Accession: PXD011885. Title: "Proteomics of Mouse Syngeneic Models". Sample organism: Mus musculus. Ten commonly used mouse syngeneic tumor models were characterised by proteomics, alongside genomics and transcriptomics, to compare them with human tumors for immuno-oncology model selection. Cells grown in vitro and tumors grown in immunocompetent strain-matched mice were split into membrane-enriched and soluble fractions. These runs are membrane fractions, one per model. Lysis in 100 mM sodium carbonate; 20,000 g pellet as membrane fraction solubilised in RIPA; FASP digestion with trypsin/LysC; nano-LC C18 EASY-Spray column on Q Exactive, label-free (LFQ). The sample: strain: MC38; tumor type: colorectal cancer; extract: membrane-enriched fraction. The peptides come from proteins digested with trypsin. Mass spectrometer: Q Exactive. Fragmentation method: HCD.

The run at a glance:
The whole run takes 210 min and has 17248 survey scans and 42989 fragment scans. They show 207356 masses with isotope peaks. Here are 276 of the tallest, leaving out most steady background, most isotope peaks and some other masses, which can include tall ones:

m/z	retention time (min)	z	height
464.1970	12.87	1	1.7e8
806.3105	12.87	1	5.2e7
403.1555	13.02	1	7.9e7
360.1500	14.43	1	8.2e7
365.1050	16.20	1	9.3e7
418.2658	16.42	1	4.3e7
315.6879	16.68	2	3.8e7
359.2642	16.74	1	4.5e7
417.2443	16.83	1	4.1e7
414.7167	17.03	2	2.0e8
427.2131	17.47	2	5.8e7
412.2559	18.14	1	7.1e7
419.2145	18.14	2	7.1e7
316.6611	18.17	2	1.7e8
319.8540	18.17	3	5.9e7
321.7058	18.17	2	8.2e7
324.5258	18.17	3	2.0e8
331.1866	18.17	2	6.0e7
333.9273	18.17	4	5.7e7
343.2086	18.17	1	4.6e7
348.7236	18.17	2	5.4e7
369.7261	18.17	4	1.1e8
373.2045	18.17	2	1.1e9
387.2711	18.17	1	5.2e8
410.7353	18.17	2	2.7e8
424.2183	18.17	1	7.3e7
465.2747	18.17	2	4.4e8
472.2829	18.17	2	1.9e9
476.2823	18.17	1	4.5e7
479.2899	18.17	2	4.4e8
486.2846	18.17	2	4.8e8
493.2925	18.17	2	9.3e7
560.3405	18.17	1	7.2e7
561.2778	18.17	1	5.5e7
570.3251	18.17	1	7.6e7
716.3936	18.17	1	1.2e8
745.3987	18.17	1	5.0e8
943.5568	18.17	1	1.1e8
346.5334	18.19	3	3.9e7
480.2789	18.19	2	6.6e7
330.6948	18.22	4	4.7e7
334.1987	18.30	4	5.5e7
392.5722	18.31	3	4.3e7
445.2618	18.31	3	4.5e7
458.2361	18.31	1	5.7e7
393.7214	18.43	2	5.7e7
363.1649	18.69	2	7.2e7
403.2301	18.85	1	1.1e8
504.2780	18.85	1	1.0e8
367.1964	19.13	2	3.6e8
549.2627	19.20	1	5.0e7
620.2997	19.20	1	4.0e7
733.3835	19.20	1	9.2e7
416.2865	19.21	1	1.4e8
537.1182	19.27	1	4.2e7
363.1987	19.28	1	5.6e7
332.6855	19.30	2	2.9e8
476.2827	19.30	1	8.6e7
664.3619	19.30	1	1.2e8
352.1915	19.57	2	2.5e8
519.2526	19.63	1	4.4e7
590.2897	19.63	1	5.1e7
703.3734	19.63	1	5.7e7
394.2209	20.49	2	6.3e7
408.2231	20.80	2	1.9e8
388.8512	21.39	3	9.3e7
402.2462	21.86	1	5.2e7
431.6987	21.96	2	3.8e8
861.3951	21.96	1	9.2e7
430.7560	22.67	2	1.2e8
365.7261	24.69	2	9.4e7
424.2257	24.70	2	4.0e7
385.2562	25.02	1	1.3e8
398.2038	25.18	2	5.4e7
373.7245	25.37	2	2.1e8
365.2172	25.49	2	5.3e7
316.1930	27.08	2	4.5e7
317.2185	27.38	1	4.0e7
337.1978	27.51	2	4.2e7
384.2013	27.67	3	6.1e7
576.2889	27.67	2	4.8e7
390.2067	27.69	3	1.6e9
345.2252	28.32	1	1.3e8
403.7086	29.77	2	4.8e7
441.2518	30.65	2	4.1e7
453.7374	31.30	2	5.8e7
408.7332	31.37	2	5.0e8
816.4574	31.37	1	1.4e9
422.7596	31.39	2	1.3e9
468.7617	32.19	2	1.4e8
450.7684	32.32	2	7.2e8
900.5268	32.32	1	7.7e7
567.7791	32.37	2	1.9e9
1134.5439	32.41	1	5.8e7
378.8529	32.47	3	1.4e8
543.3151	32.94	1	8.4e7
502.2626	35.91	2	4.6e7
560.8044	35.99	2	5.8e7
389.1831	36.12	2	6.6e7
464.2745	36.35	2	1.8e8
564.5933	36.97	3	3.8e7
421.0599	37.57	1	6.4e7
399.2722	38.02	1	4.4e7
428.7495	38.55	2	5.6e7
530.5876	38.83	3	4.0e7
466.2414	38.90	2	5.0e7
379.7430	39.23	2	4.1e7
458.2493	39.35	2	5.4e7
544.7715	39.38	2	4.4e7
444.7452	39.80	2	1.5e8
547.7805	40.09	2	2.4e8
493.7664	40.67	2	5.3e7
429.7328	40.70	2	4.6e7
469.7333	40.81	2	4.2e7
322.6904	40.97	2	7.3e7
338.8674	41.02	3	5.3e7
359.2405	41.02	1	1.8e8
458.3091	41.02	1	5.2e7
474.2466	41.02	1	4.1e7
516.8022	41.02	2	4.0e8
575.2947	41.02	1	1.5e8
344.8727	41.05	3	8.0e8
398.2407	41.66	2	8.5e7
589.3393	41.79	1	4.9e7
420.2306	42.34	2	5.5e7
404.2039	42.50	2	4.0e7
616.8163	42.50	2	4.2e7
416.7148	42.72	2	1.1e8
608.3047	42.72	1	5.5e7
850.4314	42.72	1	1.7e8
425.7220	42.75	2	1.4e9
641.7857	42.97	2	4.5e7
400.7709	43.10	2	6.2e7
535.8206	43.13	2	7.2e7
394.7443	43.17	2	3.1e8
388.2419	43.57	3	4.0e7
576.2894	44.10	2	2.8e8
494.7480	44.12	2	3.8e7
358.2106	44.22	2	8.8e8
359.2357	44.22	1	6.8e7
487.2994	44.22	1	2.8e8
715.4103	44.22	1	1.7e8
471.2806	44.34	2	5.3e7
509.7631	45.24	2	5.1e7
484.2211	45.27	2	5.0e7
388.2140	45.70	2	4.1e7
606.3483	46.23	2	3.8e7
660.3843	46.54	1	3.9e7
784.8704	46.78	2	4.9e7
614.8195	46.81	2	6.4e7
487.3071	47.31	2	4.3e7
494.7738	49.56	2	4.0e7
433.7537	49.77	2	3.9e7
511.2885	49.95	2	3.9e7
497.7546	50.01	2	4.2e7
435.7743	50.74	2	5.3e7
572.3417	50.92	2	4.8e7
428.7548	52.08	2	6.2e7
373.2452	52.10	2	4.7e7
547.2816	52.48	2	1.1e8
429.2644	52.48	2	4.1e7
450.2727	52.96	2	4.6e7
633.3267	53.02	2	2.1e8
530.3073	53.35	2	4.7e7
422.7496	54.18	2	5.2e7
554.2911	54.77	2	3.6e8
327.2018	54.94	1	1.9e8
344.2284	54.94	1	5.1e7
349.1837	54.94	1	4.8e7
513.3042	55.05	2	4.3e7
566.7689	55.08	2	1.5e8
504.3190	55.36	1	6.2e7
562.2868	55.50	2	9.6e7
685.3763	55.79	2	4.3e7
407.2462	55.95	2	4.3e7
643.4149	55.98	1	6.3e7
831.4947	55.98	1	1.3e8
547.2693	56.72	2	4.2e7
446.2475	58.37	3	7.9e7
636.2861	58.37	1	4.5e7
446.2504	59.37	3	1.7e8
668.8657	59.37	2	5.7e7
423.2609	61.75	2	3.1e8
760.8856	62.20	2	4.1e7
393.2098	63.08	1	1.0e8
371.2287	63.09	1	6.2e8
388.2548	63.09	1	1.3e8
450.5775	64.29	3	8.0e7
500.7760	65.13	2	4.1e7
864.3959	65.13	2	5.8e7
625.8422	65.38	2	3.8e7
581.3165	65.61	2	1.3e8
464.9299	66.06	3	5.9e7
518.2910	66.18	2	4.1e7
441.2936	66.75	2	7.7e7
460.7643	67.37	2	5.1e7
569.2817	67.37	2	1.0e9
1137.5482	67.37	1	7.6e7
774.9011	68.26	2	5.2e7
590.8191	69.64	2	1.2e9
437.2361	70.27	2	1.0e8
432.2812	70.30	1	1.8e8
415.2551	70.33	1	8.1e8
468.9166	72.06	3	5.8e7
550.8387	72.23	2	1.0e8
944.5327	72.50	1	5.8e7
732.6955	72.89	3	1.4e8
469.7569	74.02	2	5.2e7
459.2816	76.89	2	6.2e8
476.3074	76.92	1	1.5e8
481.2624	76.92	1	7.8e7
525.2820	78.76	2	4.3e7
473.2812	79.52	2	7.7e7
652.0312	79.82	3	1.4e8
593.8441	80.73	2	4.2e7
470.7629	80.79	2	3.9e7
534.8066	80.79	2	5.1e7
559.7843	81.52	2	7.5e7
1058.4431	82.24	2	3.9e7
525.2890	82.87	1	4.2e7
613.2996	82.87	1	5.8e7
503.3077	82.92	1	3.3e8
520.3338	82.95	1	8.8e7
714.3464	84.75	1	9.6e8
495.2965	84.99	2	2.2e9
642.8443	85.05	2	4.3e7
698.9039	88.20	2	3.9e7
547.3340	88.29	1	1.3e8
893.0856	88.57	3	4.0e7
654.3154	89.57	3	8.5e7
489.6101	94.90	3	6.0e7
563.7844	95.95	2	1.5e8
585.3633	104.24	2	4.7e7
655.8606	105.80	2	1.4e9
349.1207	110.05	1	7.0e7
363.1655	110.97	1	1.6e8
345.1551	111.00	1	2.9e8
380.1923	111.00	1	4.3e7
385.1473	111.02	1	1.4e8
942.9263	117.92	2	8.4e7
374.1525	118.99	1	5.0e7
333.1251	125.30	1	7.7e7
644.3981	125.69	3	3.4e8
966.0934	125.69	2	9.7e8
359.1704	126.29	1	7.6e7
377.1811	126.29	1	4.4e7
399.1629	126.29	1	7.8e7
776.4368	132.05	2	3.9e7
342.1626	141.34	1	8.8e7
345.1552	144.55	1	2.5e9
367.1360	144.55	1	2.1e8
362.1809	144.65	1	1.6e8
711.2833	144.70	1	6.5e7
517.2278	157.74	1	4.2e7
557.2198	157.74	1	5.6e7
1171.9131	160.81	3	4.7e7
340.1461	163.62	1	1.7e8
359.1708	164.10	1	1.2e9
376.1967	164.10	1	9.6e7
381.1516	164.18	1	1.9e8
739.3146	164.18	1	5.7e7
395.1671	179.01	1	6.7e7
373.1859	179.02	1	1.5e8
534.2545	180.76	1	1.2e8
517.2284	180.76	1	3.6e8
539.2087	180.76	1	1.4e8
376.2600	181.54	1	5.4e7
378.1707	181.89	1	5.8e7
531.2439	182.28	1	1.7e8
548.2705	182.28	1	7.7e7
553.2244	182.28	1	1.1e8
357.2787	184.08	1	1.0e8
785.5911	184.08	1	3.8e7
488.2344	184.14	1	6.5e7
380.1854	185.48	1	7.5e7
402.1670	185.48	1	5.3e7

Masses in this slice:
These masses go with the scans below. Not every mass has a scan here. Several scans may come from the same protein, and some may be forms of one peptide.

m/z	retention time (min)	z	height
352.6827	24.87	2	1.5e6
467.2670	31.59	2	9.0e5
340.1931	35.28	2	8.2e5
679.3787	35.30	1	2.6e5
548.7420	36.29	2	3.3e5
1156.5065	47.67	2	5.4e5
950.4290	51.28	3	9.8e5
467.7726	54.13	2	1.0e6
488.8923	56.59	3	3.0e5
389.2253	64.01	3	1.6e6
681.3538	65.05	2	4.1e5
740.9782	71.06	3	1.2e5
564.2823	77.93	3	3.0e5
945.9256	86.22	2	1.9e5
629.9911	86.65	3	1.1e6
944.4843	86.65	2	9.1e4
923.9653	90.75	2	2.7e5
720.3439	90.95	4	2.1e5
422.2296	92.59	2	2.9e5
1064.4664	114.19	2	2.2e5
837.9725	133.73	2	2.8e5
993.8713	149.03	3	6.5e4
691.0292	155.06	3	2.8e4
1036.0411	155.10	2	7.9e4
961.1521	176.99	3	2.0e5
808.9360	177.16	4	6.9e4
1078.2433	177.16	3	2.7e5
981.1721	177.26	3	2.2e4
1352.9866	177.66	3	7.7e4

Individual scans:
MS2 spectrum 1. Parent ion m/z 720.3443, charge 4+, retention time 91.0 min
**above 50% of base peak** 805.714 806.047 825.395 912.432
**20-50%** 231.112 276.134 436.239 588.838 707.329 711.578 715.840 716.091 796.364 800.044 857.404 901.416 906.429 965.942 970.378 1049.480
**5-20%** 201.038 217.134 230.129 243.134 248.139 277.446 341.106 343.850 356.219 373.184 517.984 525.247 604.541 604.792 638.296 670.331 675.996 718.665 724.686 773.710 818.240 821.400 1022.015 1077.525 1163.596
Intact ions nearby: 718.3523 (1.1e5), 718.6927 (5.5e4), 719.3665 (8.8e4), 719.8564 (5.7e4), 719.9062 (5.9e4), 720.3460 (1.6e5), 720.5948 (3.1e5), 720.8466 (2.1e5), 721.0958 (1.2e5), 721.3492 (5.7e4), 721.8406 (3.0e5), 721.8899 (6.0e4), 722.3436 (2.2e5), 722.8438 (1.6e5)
Candidates, best first:
  QFSTPFQLQC[Carbamidomethyl]HLENVHSPYESTTK 90%
From: Pogo transposable element with ZNF domain (Pogz, Q8BZH4)
Fragment ions:
- int. LE, 243.134
- a2, 248.139
- b2, 276.134
- int. PFQ, 373.184
- y4, 436.239
- y9^2, 525.247
- p-H2O^4, 715.840
- p-NH3^4, 716.091
- y20^3, 805.714
- y20^3 M+1, 806.047
- y14^2, 821.400
- y7, 825.395
- b14-NH3^2, 857.404
- y15^2, 901.416
- b15-H2O^2, 906.429
- y8, 912.432
- y9, 1049.480
- b9, 1077.525

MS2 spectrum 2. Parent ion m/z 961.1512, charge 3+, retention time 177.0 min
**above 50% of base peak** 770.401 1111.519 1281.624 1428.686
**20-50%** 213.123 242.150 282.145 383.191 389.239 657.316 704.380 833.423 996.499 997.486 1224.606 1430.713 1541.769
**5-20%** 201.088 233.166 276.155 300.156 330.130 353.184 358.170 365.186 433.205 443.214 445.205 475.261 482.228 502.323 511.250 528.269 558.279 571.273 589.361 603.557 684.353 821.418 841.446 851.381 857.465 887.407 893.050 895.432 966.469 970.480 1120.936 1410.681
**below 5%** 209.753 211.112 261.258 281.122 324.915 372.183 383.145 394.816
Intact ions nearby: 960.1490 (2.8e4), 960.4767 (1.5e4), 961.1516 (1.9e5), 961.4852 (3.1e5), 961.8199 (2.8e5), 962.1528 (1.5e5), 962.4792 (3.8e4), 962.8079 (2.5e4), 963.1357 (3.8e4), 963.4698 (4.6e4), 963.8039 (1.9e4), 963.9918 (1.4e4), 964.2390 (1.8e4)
Candidates, best first:
  [Acetyl]-AVSTQQLAEELQIFGLDYEDSLLEK 99%
From: DNA polymerase alpha subunit B (Pola2, P33611)
Fragment ions:
- int. AE, 201.088
- b2, 213.123
- int. QL, 242.150
- y2, 276.155
- b3-H2O, 282.145
- b3, 300.156
- int. AEE, 330.130
- int. TQQ, 358.170
- b4-H2O, 383.191
- y3, 389.239
- int. FGLD, 433.205
- int. LAEE, 443.214
- int. STQQ, 445.205
- y4, 502.323
- b5-H2O, 511.250
- y5, 589.361
- b6, 657.316
- y6, 704.380
- b7, 770.401
- y7, 833.423
- b8, 841.446
- b9, 970.480
- y8, 996.499
- y9, 1111.519
- y10, 1224.606
- y11, 1281.624
- y12-H2O, 1410.681
- y12, 1428.686
- y13, 1541.769

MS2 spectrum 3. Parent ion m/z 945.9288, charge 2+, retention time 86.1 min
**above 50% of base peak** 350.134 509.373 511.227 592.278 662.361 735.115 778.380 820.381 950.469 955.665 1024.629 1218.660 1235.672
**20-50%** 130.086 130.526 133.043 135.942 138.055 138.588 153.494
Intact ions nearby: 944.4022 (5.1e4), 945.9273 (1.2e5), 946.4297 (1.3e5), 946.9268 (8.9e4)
Candidates, best first:
  LAC[Carbamidomethyl]TSC[Carbamidomethyl]TFATSVGDAMAK 60%
From: Pogo transposable element with ZNF domain (Pogz, Q8BZH4), if the peptide is right
Fragment ions:
- y1-NH3, 130.086
- Imm-C(cam), 133.043
- y6, 592.278
- y8, 778.380
- y10, 950.469

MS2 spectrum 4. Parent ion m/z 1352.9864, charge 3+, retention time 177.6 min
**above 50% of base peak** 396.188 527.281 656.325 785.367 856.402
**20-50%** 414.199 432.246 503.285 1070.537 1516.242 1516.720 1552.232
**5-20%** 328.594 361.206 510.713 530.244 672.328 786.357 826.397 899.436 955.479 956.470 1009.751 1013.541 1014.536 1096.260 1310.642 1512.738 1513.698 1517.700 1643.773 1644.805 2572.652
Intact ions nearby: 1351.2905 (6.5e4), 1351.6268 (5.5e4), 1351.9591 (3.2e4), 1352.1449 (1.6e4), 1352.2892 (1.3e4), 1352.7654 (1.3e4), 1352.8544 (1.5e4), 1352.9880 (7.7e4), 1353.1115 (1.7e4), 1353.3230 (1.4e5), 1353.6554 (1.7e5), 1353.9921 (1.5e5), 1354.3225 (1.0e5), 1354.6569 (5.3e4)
Candidates, best first:
  [Acetyl]-AAATGLEEAVAPMGALC[Carbamidomethyl]GLVQDFVMGQQEGPADQVAADVK 90%
From: MMS19 nucleotide excision repair protein homolog (Mms19, Q9D071)
Fragment ions:
- y3, 361.206
- b5-H2O, 396.188
- b5, 414.199
- y4, 432.246
- y5, 503.285
- b6, 527.281
- b7, 656.325
- b8, 785.367
- b9, 856.402
- y9-NH3, 899.436
- b10, 955.479
- y10, 1013.541
- y10 M+1, 1014.536
- y11, 1070.537
- y13-NH3, 1310.642
- y15, 1512.738
- y29^2, 1516.242
- y16, 1643.773

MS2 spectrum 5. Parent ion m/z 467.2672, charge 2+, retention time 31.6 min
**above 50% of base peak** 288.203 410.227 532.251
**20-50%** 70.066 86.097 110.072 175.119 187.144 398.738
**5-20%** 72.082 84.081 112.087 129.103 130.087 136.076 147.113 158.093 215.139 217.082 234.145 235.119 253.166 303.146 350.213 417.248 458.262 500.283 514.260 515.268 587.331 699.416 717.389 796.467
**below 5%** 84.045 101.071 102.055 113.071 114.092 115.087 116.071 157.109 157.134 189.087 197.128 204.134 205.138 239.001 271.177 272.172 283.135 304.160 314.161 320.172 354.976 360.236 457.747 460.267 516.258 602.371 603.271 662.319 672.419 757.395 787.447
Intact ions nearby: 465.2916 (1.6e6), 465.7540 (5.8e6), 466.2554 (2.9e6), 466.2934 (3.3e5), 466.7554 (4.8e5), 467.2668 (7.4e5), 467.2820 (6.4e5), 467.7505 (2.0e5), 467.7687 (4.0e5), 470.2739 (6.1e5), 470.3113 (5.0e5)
Candidates, best first:
  HPPVQLSR 95%
From: Procollagen galactosyltransferase 1 (Colgalt1, Q8K297)
Fragment ions:
- Imm-P, 70.066
- Imm-V, 72.082
- Imm-Q-NH3, 84.045
- Imm-L/I, 86.097
- Imm-Q, 101.071
- Imm-H, 110.072
- Imm-R-NH3, 112.087
- y1-H2O, 157.109
- y1-NH3, 158.093
- y1, 175.119
- b2, 235.119
- b3-H2O, 314.161
- y6^2, 350.213
- y7^2, 398.738
- p-H2O^2, 458.262
- y6, 699.416
- y7, 796.467

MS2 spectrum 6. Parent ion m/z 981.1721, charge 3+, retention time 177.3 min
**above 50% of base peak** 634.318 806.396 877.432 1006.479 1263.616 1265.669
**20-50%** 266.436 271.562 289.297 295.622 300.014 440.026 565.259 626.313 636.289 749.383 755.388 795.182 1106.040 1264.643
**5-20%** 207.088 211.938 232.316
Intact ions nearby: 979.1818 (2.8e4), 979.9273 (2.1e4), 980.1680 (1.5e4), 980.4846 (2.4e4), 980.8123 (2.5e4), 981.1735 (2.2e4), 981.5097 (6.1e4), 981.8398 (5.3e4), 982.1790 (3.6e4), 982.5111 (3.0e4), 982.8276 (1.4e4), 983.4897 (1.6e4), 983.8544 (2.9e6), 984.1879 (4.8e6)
Candidates, best first:
  QPPGQQLEEFLQLAVGTVEAGLASESSR 90%
From: MMS19 nucleotide excision repair protein homolog (Mms19, Q9D071)
Fragment ions:
- y5, 565.259
- y6, 636.289
- b7, 749.383
- y8, 806.396
- y9, 877.432
- y10, 1006.479
- y13, 1263.616

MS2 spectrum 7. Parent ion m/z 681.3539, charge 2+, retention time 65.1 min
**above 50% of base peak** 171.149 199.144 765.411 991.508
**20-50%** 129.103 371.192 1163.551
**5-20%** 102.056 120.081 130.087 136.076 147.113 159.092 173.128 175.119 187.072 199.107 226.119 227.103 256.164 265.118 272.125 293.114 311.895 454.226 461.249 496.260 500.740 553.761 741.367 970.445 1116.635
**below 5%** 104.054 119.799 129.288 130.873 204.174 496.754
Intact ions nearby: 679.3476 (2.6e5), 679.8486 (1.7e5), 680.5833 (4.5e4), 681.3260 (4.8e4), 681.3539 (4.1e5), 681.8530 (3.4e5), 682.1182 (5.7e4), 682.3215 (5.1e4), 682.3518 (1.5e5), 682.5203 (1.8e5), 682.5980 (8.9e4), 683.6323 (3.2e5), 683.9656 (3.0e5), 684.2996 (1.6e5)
Candidates, best first:
  VVGDPEPLTGSYK 99%
From: DNA polymerase alpha subunit B (Pola2, P33611)
Fragment ions:
- Imm-E, 102.056
- y1-H2O, 129.103
- y1-NH3, 130.087
- Imm-Y, 136.076
- y1, 147.113
- a2, 171.149
- int. PE-CO, 199.107
- b2, 199.144
- int. PE, 227.103
- b3, 256.164
- int. VGD, 272.125
- b4, 371.192
- y4, 454.226
- y9^2, 496.260
- y7, 765.411
- y9, 991.508
- y11, 1163.551

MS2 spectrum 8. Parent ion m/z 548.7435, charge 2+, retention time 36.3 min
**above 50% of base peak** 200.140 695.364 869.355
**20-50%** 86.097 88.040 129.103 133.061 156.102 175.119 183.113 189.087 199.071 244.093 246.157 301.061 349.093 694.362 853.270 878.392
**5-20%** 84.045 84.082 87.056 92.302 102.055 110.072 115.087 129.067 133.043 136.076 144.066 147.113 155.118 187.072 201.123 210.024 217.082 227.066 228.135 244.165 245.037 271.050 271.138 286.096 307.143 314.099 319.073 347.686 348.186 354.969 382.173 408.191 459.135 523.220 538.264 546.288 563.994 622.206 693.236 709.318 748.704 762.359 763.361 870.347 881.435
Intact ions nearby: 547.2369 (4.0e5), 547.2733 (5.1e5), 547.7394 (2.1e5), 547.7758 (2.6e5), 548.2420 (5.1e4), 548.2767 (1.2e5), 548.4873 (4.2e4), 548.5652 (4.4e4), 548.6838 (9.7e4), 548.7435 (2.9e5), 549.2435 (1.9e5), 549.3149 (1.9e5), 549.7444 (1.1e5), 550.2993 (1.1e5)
Candidates, best first:
  NIC[Carbamidomethyl]SVDTC[Carbamidomethyl]K 99%
From: Nuclease EXOG, mitochondrial (Exog, Q8C163)
Fragment ions:
- Imm-K-NH3, 84.082
- Imm-L/I, 86.097
- a1, 87.056
- Imm-D, 88.040
- y1-H2O, 129.103
- Imm-C(cam), 133.043
- y1, 147.113
- a2, 200.140
- b2, 228.135
- y2, 307.143
- y3, 408.191
- y4, 523.220
- y6, 709.318
- y7, 869.355

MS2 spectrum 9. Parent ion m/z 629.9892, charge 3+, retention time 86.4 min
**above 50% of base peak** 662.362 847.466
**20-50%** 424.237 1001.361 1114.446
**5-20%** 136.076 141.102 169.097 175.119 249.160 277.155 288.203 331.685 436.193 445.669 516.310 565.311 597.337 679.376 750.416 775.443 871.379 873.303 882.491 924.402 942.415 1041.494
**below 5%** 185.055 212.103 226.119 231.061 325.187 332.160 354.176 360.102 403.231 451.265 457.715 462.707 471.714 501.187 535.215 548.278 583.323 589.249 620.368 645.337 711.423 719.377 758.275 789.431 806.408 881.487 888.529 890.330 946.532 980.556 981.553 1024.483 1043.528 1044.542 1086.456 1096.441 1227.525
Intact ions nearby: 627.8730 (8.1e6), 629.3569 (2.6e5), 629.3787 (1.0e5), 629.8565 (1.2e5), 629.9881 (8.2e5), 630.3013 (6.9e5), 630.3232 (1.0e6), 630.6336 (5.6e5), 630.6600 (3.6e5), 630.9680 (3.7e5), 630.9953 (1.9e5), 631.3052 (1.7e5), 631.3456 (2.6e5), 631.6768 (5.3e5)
Candidates, best first:
  DDEKTPQGAVPAYLLDR 99%
From: Ribosome biogenesis protein NSA2 homolog (Nsa2, Q9CR47)
Fragment ions:
- Imm-Y, 136.076
- int. PA-CO, 141.102
- int. PA, 169.097
- y1, 175.119
- int. PQ, 226.119
- b2, 231.061
- int. YL-CO, 249.160
- int. YL, 277.155
- int. GAVP, 325.187
- y5-NH3^2, 331.685
- int. PAY, 332.160
- int. PQGA, 354.176
- b3, 360.102
- y3, 403.231
- y7^2, 424.237
- b8^2, 436.193
- b9-H2O^2, 462.707
- b9^2, 471.714
- y4, 516.310
- b5, 589.249
- y5, 679.376
- y6, 750.416
- y7, 847.466
- b8, 871.379
- b9-H2O, 924.402
- b9, 942.415
- y8, 946.532
- b10, 1041.494
Likely interfering peptide: SGMSHEEDQLIPNLYR, 3+, precursor 630.30. Ions: y3 451.265, y4 565.311, y5 662.362, b7 758.275, y6 775.443, b8 873.303, y7 888.529, b9 1001.361, b10 1114.446, b11 1227.525

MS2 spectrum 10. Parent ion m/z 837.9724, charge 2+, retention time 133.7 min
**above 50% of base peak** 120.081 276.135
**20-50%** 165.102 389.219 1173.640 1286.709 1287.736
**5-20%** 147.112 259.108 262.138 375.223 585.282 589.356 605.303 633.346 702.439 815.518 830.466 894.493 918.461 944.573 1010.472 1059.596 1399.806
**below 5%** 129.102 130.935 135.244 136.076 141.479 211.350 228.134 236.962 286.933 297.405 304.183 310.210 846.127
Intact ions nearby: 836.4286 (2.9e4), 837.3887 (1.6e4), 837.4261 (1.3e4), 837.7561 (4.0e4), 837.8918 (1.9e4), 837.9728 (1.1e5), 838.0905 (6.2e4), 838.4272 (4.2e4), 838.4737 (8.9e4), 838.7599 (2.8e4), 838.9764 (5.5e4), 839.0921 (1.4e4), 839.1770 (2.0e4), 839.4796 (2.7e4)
Candidates, best first:
  FQILNDEIITILDK 99%
From: Cytoplasmic FMR1-interacting protein 1 (Cyfip1, Q7TMB8)
Fragment ions:
- Imm-F, 120.081
- y1-H2O, 129.102
- y1, 147.112
- int. LN, 228.134
- b2-NH3, 259.108
- y2, 262.138
- b2, 276.135
- y3, 375.223
- b3, 389.219
- y5, 589.356
- y6, 702.439
- y7, 815.518
- y8, 944.573
- y9, 1059.596
- y10, 1173.640
- y11, 1286.709
- y12, 1399.806

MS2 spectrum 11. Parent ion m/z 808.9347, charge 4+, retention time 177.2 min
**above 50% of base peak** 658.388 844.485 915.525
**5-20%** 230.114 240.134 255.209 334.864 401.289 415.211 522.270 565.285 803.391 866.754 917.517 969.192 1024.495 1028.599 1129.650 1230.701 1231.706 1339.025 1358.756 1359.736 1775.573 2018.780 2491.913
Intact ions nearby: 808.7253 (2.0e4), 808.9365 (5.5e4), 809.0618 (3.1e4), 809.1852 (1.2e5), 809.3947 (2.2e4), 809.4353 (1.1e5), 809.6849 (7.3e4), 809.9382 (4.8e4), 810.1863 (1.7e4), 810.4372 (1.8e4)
Candidates, best first:
  MAASLSELSGTVAQTVTQVQTTLASVQELLR 90%
From: Peroxisomal membrane protein PEX14 (Pex14, Q9R0A0)
Fragment ions:
- int. QT, 230.114
- y3, 401.289
- y5, 658.388
- b8, 803.391
- y7, 844.485
- y8, 915.525
- y9, 1028.599
- y10, 1129.650
- y11, 1230.701
- y11 M+1, 1231.706
- y12, 1358.756

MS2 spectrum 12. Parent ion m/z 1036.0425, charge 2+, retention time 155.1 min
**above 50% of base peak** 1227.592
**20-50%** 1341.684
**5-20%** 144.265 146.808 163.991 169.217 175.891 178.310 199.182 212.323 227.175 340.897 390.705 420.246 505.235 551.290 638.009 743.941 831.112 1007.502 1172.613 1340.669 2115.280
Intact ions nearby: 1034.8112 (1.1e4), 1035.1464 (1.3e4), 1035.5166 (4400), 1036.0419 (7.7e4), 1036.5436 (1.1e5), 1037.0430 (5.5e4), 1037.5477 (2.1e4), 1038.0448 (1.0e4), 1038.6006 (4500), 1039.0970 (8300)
Candidates, best first:
  LLLDEFLGYDDILMSSVK 90%
From: Membralin (Tmem259, Q8CIV2)
Fragment ions:
- a2, 199.182
- b2, 227.175
- y4, 420.246
- y5, 551.290
- y9, 1007.502
- y11, 1227.592
- y12, 1340.669
- y12 M+1, 1341.684

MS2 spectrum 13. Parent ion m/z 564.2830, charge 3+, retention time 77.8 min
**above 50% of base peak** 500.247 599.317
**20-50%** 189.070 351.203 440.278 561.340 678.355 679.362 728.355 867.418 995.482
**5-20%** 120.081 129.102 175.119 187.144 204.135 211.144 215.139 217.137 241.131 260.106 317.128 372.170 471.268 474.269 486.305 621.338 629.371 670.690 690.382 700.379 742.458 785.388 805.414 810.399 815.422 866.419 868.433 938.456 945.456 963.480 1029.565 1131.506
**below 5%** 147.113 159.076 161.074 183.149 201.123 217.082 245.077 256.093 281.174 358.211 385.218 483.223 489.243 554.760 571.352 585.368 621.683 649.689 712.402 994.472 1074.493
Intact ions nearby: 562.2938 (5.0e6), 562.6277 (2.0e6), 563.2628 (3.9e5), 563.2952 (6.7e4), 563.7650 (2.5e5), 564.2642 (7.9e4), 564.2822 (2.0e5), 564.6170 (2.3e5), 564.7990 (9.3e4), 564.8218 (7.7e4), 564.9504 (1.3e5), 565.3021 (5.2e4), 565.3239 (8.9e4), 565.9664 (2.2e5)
Candidates, best first:
  RDLDVEGTDEPIFGK 99%
From: Exosome RNA helicase MTR4 (Mtrex, Q9CZU3)
Fragment ions:
- Imm-F, 120.081
- y1-H2O, 129.102
- y1, 147.113
- int. GT, 159.076
- int. PI-CO, 183.149
- y2, 204.135
- int. PI, 211.144
- int. TD, 217.082
- int. DE, 245.077
- y5^2, 281.174
- y3, 351.203
- int. PIF, 358.211
- b3, 385.218
- b4-NH3, 483.223
- b4, 500.247
- y5, 561.340
- b5, 599.317
- y6, 690.382
- b6, 728.355
- b7, 785.388
- y7, 805.414
- y9, 963.480

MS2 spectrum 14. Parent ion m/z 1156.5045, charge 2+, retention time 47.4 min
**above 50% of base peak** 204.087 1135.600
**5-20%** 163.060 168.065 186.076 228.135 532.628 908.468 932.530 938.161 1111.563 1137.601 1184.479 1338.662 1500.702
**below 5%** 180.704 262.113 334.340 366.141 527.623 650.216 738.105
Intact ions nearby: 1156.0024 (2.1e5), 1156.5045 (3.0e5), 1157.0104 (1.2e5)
Candidates, best first: unknown

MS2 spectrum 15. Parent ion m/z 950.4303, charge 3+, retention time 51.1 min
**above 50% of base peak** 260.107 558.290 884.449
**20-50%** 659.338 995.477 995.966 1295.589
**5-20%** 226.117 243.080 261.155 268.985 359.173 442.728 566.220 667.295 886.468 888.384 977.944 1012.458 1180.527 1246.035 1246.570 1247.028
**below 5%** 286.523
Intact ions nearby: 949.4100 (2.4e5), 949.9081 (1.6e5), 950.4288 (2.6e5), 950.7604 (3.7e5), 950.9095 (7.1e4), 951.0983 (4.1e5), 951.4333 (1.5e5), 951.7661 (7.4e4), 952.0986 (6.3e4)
Candidates, best first:
  MQVDQEEPHTEEQQQQPQTPAENK 90%
From: Heat shock 70 kDa protein 4 (Hspa4, Q61316)
Fragment ions:
- int. QP, 226.117
- b2-NH3, 243.080
- b2, 260.107
- y2, 261.155
- b3, 359.173
- y8^2, 442.728
- y5, 558.290
- y6, 659.338
- y8, 884.449
- y17^2, 995.477
- y22^2, 1295.589

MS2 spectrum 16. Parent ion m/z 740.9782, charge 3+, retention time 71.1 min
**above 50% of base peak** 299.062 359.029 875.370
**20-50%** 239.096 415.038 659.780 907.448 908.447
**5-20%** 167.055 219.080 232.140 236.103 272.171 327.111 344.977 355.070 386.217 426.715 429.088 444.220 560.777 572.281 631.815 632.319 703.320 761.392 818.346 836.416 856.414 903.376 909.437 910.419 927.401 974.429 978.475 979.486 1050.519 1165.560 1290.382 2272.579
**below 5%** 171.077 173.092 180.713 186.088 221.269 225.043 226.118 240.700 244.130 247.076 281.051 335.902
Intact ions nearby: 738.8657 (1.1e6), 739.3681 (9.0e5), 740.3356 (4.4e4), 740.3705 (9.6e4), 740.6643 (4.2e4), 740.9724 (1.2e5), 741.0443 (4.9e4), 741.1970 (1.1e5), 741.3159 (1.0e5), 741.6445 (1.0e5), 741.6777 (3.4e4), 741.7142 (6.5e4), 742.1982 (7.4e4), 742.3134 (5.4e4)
Candidates, best first:
  NQEDSEVTPSC[Carbamidomethyl]VGDMADNPR 90%
From: Septin-9 (Septin9, Q80UG5)
Fragment ions:
- y2, 272.171
- y3, 386.217
- y5, 572.281
- y12^2, 659.780
- y6, 703.320
- y7, 818.346
- y8, 875.370
- b8, 903.376
- y9, 974.429

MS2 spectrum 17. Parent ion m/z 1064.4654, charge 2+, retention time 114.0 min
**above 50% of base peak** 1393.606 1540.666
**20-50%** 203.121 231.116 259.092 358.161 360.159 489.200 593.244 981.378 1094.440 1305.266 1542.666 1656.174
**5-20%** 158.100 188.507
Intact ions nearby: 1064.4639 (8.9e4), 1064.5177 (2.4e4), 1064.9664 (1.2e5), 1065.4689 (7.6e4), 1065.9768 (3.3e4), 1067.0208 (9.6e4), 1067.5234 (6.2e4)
Candidates, best first:
  MVEEVFNNAIDC[Carbamidomethyl]LSDEDK 90%
From: Exosome RNA helicase MTR4 (Mtrex, Q9CZU3)
Fragment ions:
- a2, 203.121
- b2, 231.116
- int. EE, 259.092
- int. VEE, 358.161
- b3, 360.159
- b4, 489.200
- y5, 593.244
- y8, 981.378
- y12, 1393.606
- y13, 1540.666

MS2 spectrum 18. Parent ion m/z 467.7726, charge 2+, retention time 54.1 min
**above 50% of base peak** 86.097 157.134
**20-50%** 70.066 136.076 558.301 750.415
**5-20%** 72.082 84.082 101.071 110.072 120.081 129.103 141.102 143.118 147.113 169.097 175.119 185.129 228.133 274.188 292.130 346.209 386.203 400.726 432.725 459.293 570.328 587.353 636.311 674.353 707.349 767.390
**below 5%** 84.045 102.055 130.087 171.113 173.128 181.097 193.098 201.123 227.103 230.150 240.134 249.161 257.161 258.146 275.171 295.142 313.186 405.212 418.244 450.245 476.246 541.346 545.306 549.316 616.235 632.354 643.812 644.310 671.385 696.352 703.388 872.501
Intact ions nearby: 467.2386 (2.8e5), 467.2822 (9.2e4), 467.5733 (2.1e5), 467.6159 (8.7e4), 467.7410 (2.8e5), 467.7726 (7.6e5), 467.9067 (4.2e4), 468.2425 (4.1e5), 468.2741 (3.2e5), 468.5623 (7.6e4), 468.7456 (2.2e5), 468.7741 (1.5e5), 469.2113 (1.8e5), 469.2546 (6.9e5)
Candidates, best first:
  ALYQLAQK 99%
From: Phenylalanine--tRNA ligase alpha subunit (Farsa, Q8C0C7)
Fragment ions:
- Imm-Q-NH3, 84.045
- Imm-K-NH3, 84.082
- Imm-L/I, 86.097
- Imm-Q, 101.071
- y1-H2O, 129.103
- y1-NH3, 130.087
- Imm-Y, 136.076
- y1, 147.113
- a2, 157.134
- b2, 185.129
- y4^2, 230.150
- y2-H2O, 257.161
- y2-NH3, 258.146
- y2, 275.171
- int. YQ, 292.130
- int. QLA, 313.186
- y3, 346.209
- int. LYQ, 405.212
- y4, 459.293
- b4, 476.246
- y5-NH3, 570.328
- y5, 587.353
- y6, 750.415

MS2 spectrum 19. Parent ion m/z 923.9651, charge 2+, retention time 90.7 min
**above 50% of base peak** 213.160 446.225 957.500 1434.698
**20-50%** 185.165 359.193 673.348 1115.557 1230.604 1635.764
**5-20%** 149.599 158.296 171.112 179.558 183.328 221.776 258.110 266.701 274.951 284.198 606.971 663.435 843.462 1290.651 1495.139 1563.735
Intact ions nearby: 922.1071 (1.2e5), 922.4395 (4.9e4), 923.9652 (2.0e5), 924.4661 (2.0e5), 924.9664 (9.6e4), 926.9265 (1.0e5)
Candidates, best first:
  LVAEGFDSANGINISPDK 99%
From: Serum paraoxonase/arylesterase 2 (Pon2, Q62086)
Fragment ions:
- int. VA, 171.112
- a2, 185.165
- b2, 213.160
- int. AEG, 258.110
- b3, 284.198
- y3, 359.193
- y4, 446.225
- y6, 673.348
- y8, 843.462
- y9, 957.500
- y11, 1115.557
- y12, 1230.604
- y14, 1434.698
- y15, 1563.735

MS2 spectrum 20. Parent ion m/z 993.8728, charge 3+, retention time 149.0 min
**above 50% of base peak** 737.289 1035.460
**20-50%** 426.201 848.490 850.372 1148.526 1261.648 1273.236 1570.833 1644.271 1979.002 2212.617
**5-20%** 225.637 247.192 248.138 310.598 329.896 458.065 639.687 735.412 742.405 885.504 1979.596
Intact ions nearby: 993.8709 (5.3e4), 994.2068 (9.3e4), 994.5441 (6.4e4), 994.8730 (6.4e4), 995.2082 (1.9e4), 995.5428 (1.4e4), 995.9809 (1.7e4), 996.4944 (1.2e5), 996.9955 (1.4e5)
Candidates, best first:
  IEAFTPLLVPAQEPVILLGQIGC[Carbamidomethyl]DSNGK 60%
From: DNA polymerase alpha subunit B (Pola2, P33611), if the peptide is right
Fragment ions:
- int. PAQE, 426.201
- y7, 737.289
- y8, 850.372
- b8, 885.504
- y10, 1035.460
- y11, 1148.526
- y15, 1570.833
- y19-NH3, 1979.002

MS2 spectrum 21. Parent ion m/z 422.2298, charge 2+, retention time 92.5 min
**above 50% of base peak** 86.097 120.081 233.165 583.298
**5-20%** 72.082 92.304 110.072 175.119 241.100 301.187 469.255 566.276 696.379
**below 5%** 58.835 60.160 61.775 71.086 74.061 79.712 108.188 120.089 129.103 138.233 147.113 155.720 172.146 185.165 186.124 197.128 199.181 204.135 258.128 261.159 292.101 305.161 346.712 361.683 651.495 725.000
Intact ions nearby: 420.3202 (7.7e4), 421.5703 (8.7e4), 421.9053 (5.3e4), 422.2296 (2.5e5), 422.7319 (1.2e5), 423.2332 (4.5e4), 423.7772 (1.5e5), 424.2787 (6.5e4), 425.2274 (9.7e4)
Candidates, best first:
  FLANHNK 80%
From: Cytoplasmic FMR1-interacting protein 1 (Cyfip1, Q7TMB8), if the peptide is right
Fragment ions:
- Imm-L/I, 86.097
- Imm-H, 110.072
- Imm-F, 120.081
- y1-H2O, 129.103
- y1, 147.113
- a2, 233.165
- b2, 261.159
- b5-NH3, 566.276
- b5, 583.298
- y6, 696.379

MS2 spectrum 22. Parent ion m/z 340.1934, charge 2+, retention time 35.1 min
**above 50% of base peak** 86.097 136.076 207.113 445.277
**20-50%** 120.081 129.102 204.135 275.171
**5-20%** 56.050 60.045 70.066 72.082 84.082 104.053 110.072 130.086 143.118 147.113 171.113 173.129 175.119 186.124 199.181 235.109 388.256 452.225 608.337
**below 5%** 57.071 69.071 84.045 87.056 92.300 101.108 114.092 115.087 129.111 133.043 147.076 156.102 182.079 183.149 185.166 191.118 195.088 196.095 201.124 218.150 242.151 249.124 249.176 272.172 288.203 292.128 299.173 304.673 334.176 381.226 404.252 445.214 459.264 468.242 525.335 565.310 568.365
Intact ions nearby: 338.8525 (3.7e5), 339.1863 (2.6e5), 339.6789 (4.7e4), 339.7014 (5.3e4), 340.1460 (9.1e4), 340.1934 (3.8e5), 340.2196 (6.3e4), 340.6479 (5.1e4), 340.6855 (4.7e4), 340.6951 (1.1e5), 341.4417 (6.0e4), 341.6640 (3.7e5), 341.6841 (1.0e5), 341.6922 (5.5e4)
Candidates, best first:
  AYGLAGK 99%
From: Sodium-coupled neutral amino acid symporter 2 (Slc38a2, Q8CFE6)
Fragment ions:
- Imm-K-NH3, 84.082
- Imm-L/I, 86.097
- Imm-K, 101.108
- y1-H2O, 129.102
- y1-NH3, 130.086
- Imm-Y, 136.076
- int. GL-CO, 143.118
- y1, 147.113
- int. GL, 171.113
- y2-H2O, 186.124
- y2, 204.135
- a2, 207.113
- b2, 235.109
- int. GLA, 242.151
- y3, 275.171
- b3, 292.128
- int. GLAG, 299.173
- y6^2, 304.673
- int. YGL, 334.176
- y4, 388.256
- y5, 445.277
- y6, 608.337

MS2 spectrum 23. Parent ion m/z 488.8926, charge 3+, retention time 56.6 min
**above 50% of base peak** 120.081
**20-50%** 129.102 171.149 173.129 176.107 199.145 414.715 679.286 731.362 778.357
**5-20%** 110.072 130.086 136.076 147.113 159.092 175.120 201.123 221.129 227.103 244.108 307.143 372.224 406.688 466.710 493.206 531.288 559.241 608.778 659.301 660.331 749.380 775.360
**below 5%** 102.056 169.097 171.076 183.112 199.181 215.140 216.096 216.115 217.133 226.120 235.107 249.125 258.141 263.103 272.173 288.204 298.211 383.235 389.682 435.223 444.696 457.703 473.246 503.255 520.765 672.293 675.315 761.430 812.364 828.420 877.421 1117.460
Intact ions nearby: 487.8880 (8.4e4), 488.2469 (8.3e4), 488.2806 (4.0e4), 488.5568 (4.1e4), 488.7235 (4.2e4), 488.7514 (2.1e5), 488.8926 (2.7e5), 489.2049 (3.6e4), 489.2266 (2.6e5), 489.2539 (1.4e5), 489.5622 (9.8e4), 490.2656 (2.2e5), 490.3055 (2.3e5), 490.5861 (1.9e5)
Candidates, best first:
  FTVSSMHGDMPQK 99%
From: Eukaryotic initiation factor 4A-III (Eif4a3, Q91VC3)
Fragment ions:
- Imm-H, 110.072
- Imm-F, 120.081
- y1-H2O, 129.102
- y1-NH3, 130.086
- y1, 147.113
- a2, 221.129
- b2, 249.125
- y2-NH3, 258.141
- y3, 372.224
- y7^2, 406.688
- b4, 435.223
- y4, 503.255
- y10^2, 559.241
- y11^2, 608.778
- y12^2, 659.301
- y6, 675.315
- y7, 812.364
- y10, 1117.460

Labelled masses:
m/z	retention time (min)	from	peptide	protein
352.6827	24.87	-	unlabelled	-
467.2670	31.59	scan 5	HPPVQLSR	Colgalt1
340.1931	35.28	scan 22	AYGLAGK	Slc38a2
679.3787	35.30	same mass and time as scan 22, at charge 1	AYGLAGK	Slc38a2
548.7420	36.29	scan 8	NIC[Carbamidomethyl]SVDTC[Carbamidomethyl]K	Exog
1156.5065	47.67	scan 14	unlabelled	-
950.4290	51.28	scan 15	MQVDQEEPHTEEQQQQPQTPAENK	Hspa4
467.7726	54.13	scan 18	ALYQLAQK	Farsa
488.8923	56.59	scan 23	FTVSSMHGDMPQK	Eif4a3
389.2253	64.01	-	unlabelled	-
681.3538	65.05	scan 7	VVGDPEPLTGSYK	Pola2
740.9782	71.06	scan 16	NQEDSEVTPSC[Carbamidomethyl]VGDMADNPR	Septin9
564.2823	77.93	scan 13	RDLDVEGTDEPIFGK	Mtrex
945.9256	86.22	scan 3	LAC[Carbamidomethyl]TSC[Carbamidomethyl]TFATSVGDAMAK (uncertain)	Pogz, if the peptide is right
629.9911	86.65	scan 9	DDEKTPQGAVPAYLLDR	Nsa2
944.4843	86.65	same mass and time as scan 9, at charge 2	DDEKTPQGAVPAYLLDR	Nsa2
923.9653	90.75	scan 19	LVAEGFDSANGINISPDK	Pon2
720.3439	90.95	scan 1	QFSTPFQLQC[Carbamidomethyl]HLENVHSPYESTTK	Pogz
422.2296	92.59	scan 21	FLANHNK (uncertain)	Cyfip1, if the peptide is right
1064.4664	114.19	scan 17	MVEEVFNNAIDC[Carbamidomethyl]LSDEDK	Mtrex
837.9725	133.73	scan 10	FQILNDEIITILDK	Cyfip1
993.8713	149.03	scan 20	IEAFTPLLVPAQEPVILLGQIGC[Carbamidomethyl]DSNGK (uncertain)	Pola2, if the peptide is right
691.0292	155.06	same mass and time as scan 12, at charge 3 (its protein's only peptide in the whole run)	LLLDEFLGYDDILMSSVK	Tmem259 (rests on one peptide)
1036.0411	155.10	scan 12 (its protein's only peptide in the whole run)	LLLDEFLGYDDILMSSVK	Tmem259 (rests on one peptide)
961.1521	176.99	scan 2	[Acetyl]-AVSTQQLAEELQIFGLDYEDSLLEK	Pola2
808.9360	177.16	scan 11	MAASLSELSGTVAQTVTQVQTTLASVQELLR	Pex14
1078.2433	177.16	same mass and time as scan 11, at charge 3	MAASLSELSGTVAQTVTQVQTTLASVQELLR	Pex14
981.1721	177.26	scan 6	QPPGQQLEEFLQLAVGTVEAGLASESSR	Mms19
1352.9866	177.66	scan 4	[Acetyl]-AAATGLEEAVAPMGALC[Carbamidomethyl]GLVQDFVMGQQEGPADQVAADVK	Mms19

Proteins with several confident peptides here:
- Scans 2 and 7: 2 peptides of DNA polymerase alpha subunit B (Pola2, P33611). These scans cover residues 2-26 and 195-207 of its 600 residues. Scan 20 may belong here too.
- Scans 4 and 6: 2 peptides of MMS19 nucleotide excision repair protein homolog (Mms19, Q9D071). These scans cover residues 2-41 and 769-796 of its 1031 residues.
- Scans 13 and 17: 2 peptides of Exosome RNA helicase MTR4 (Mtrex, Q9CZU3). These scans cover residues 62-76 and 417-434 of its 1040 residues.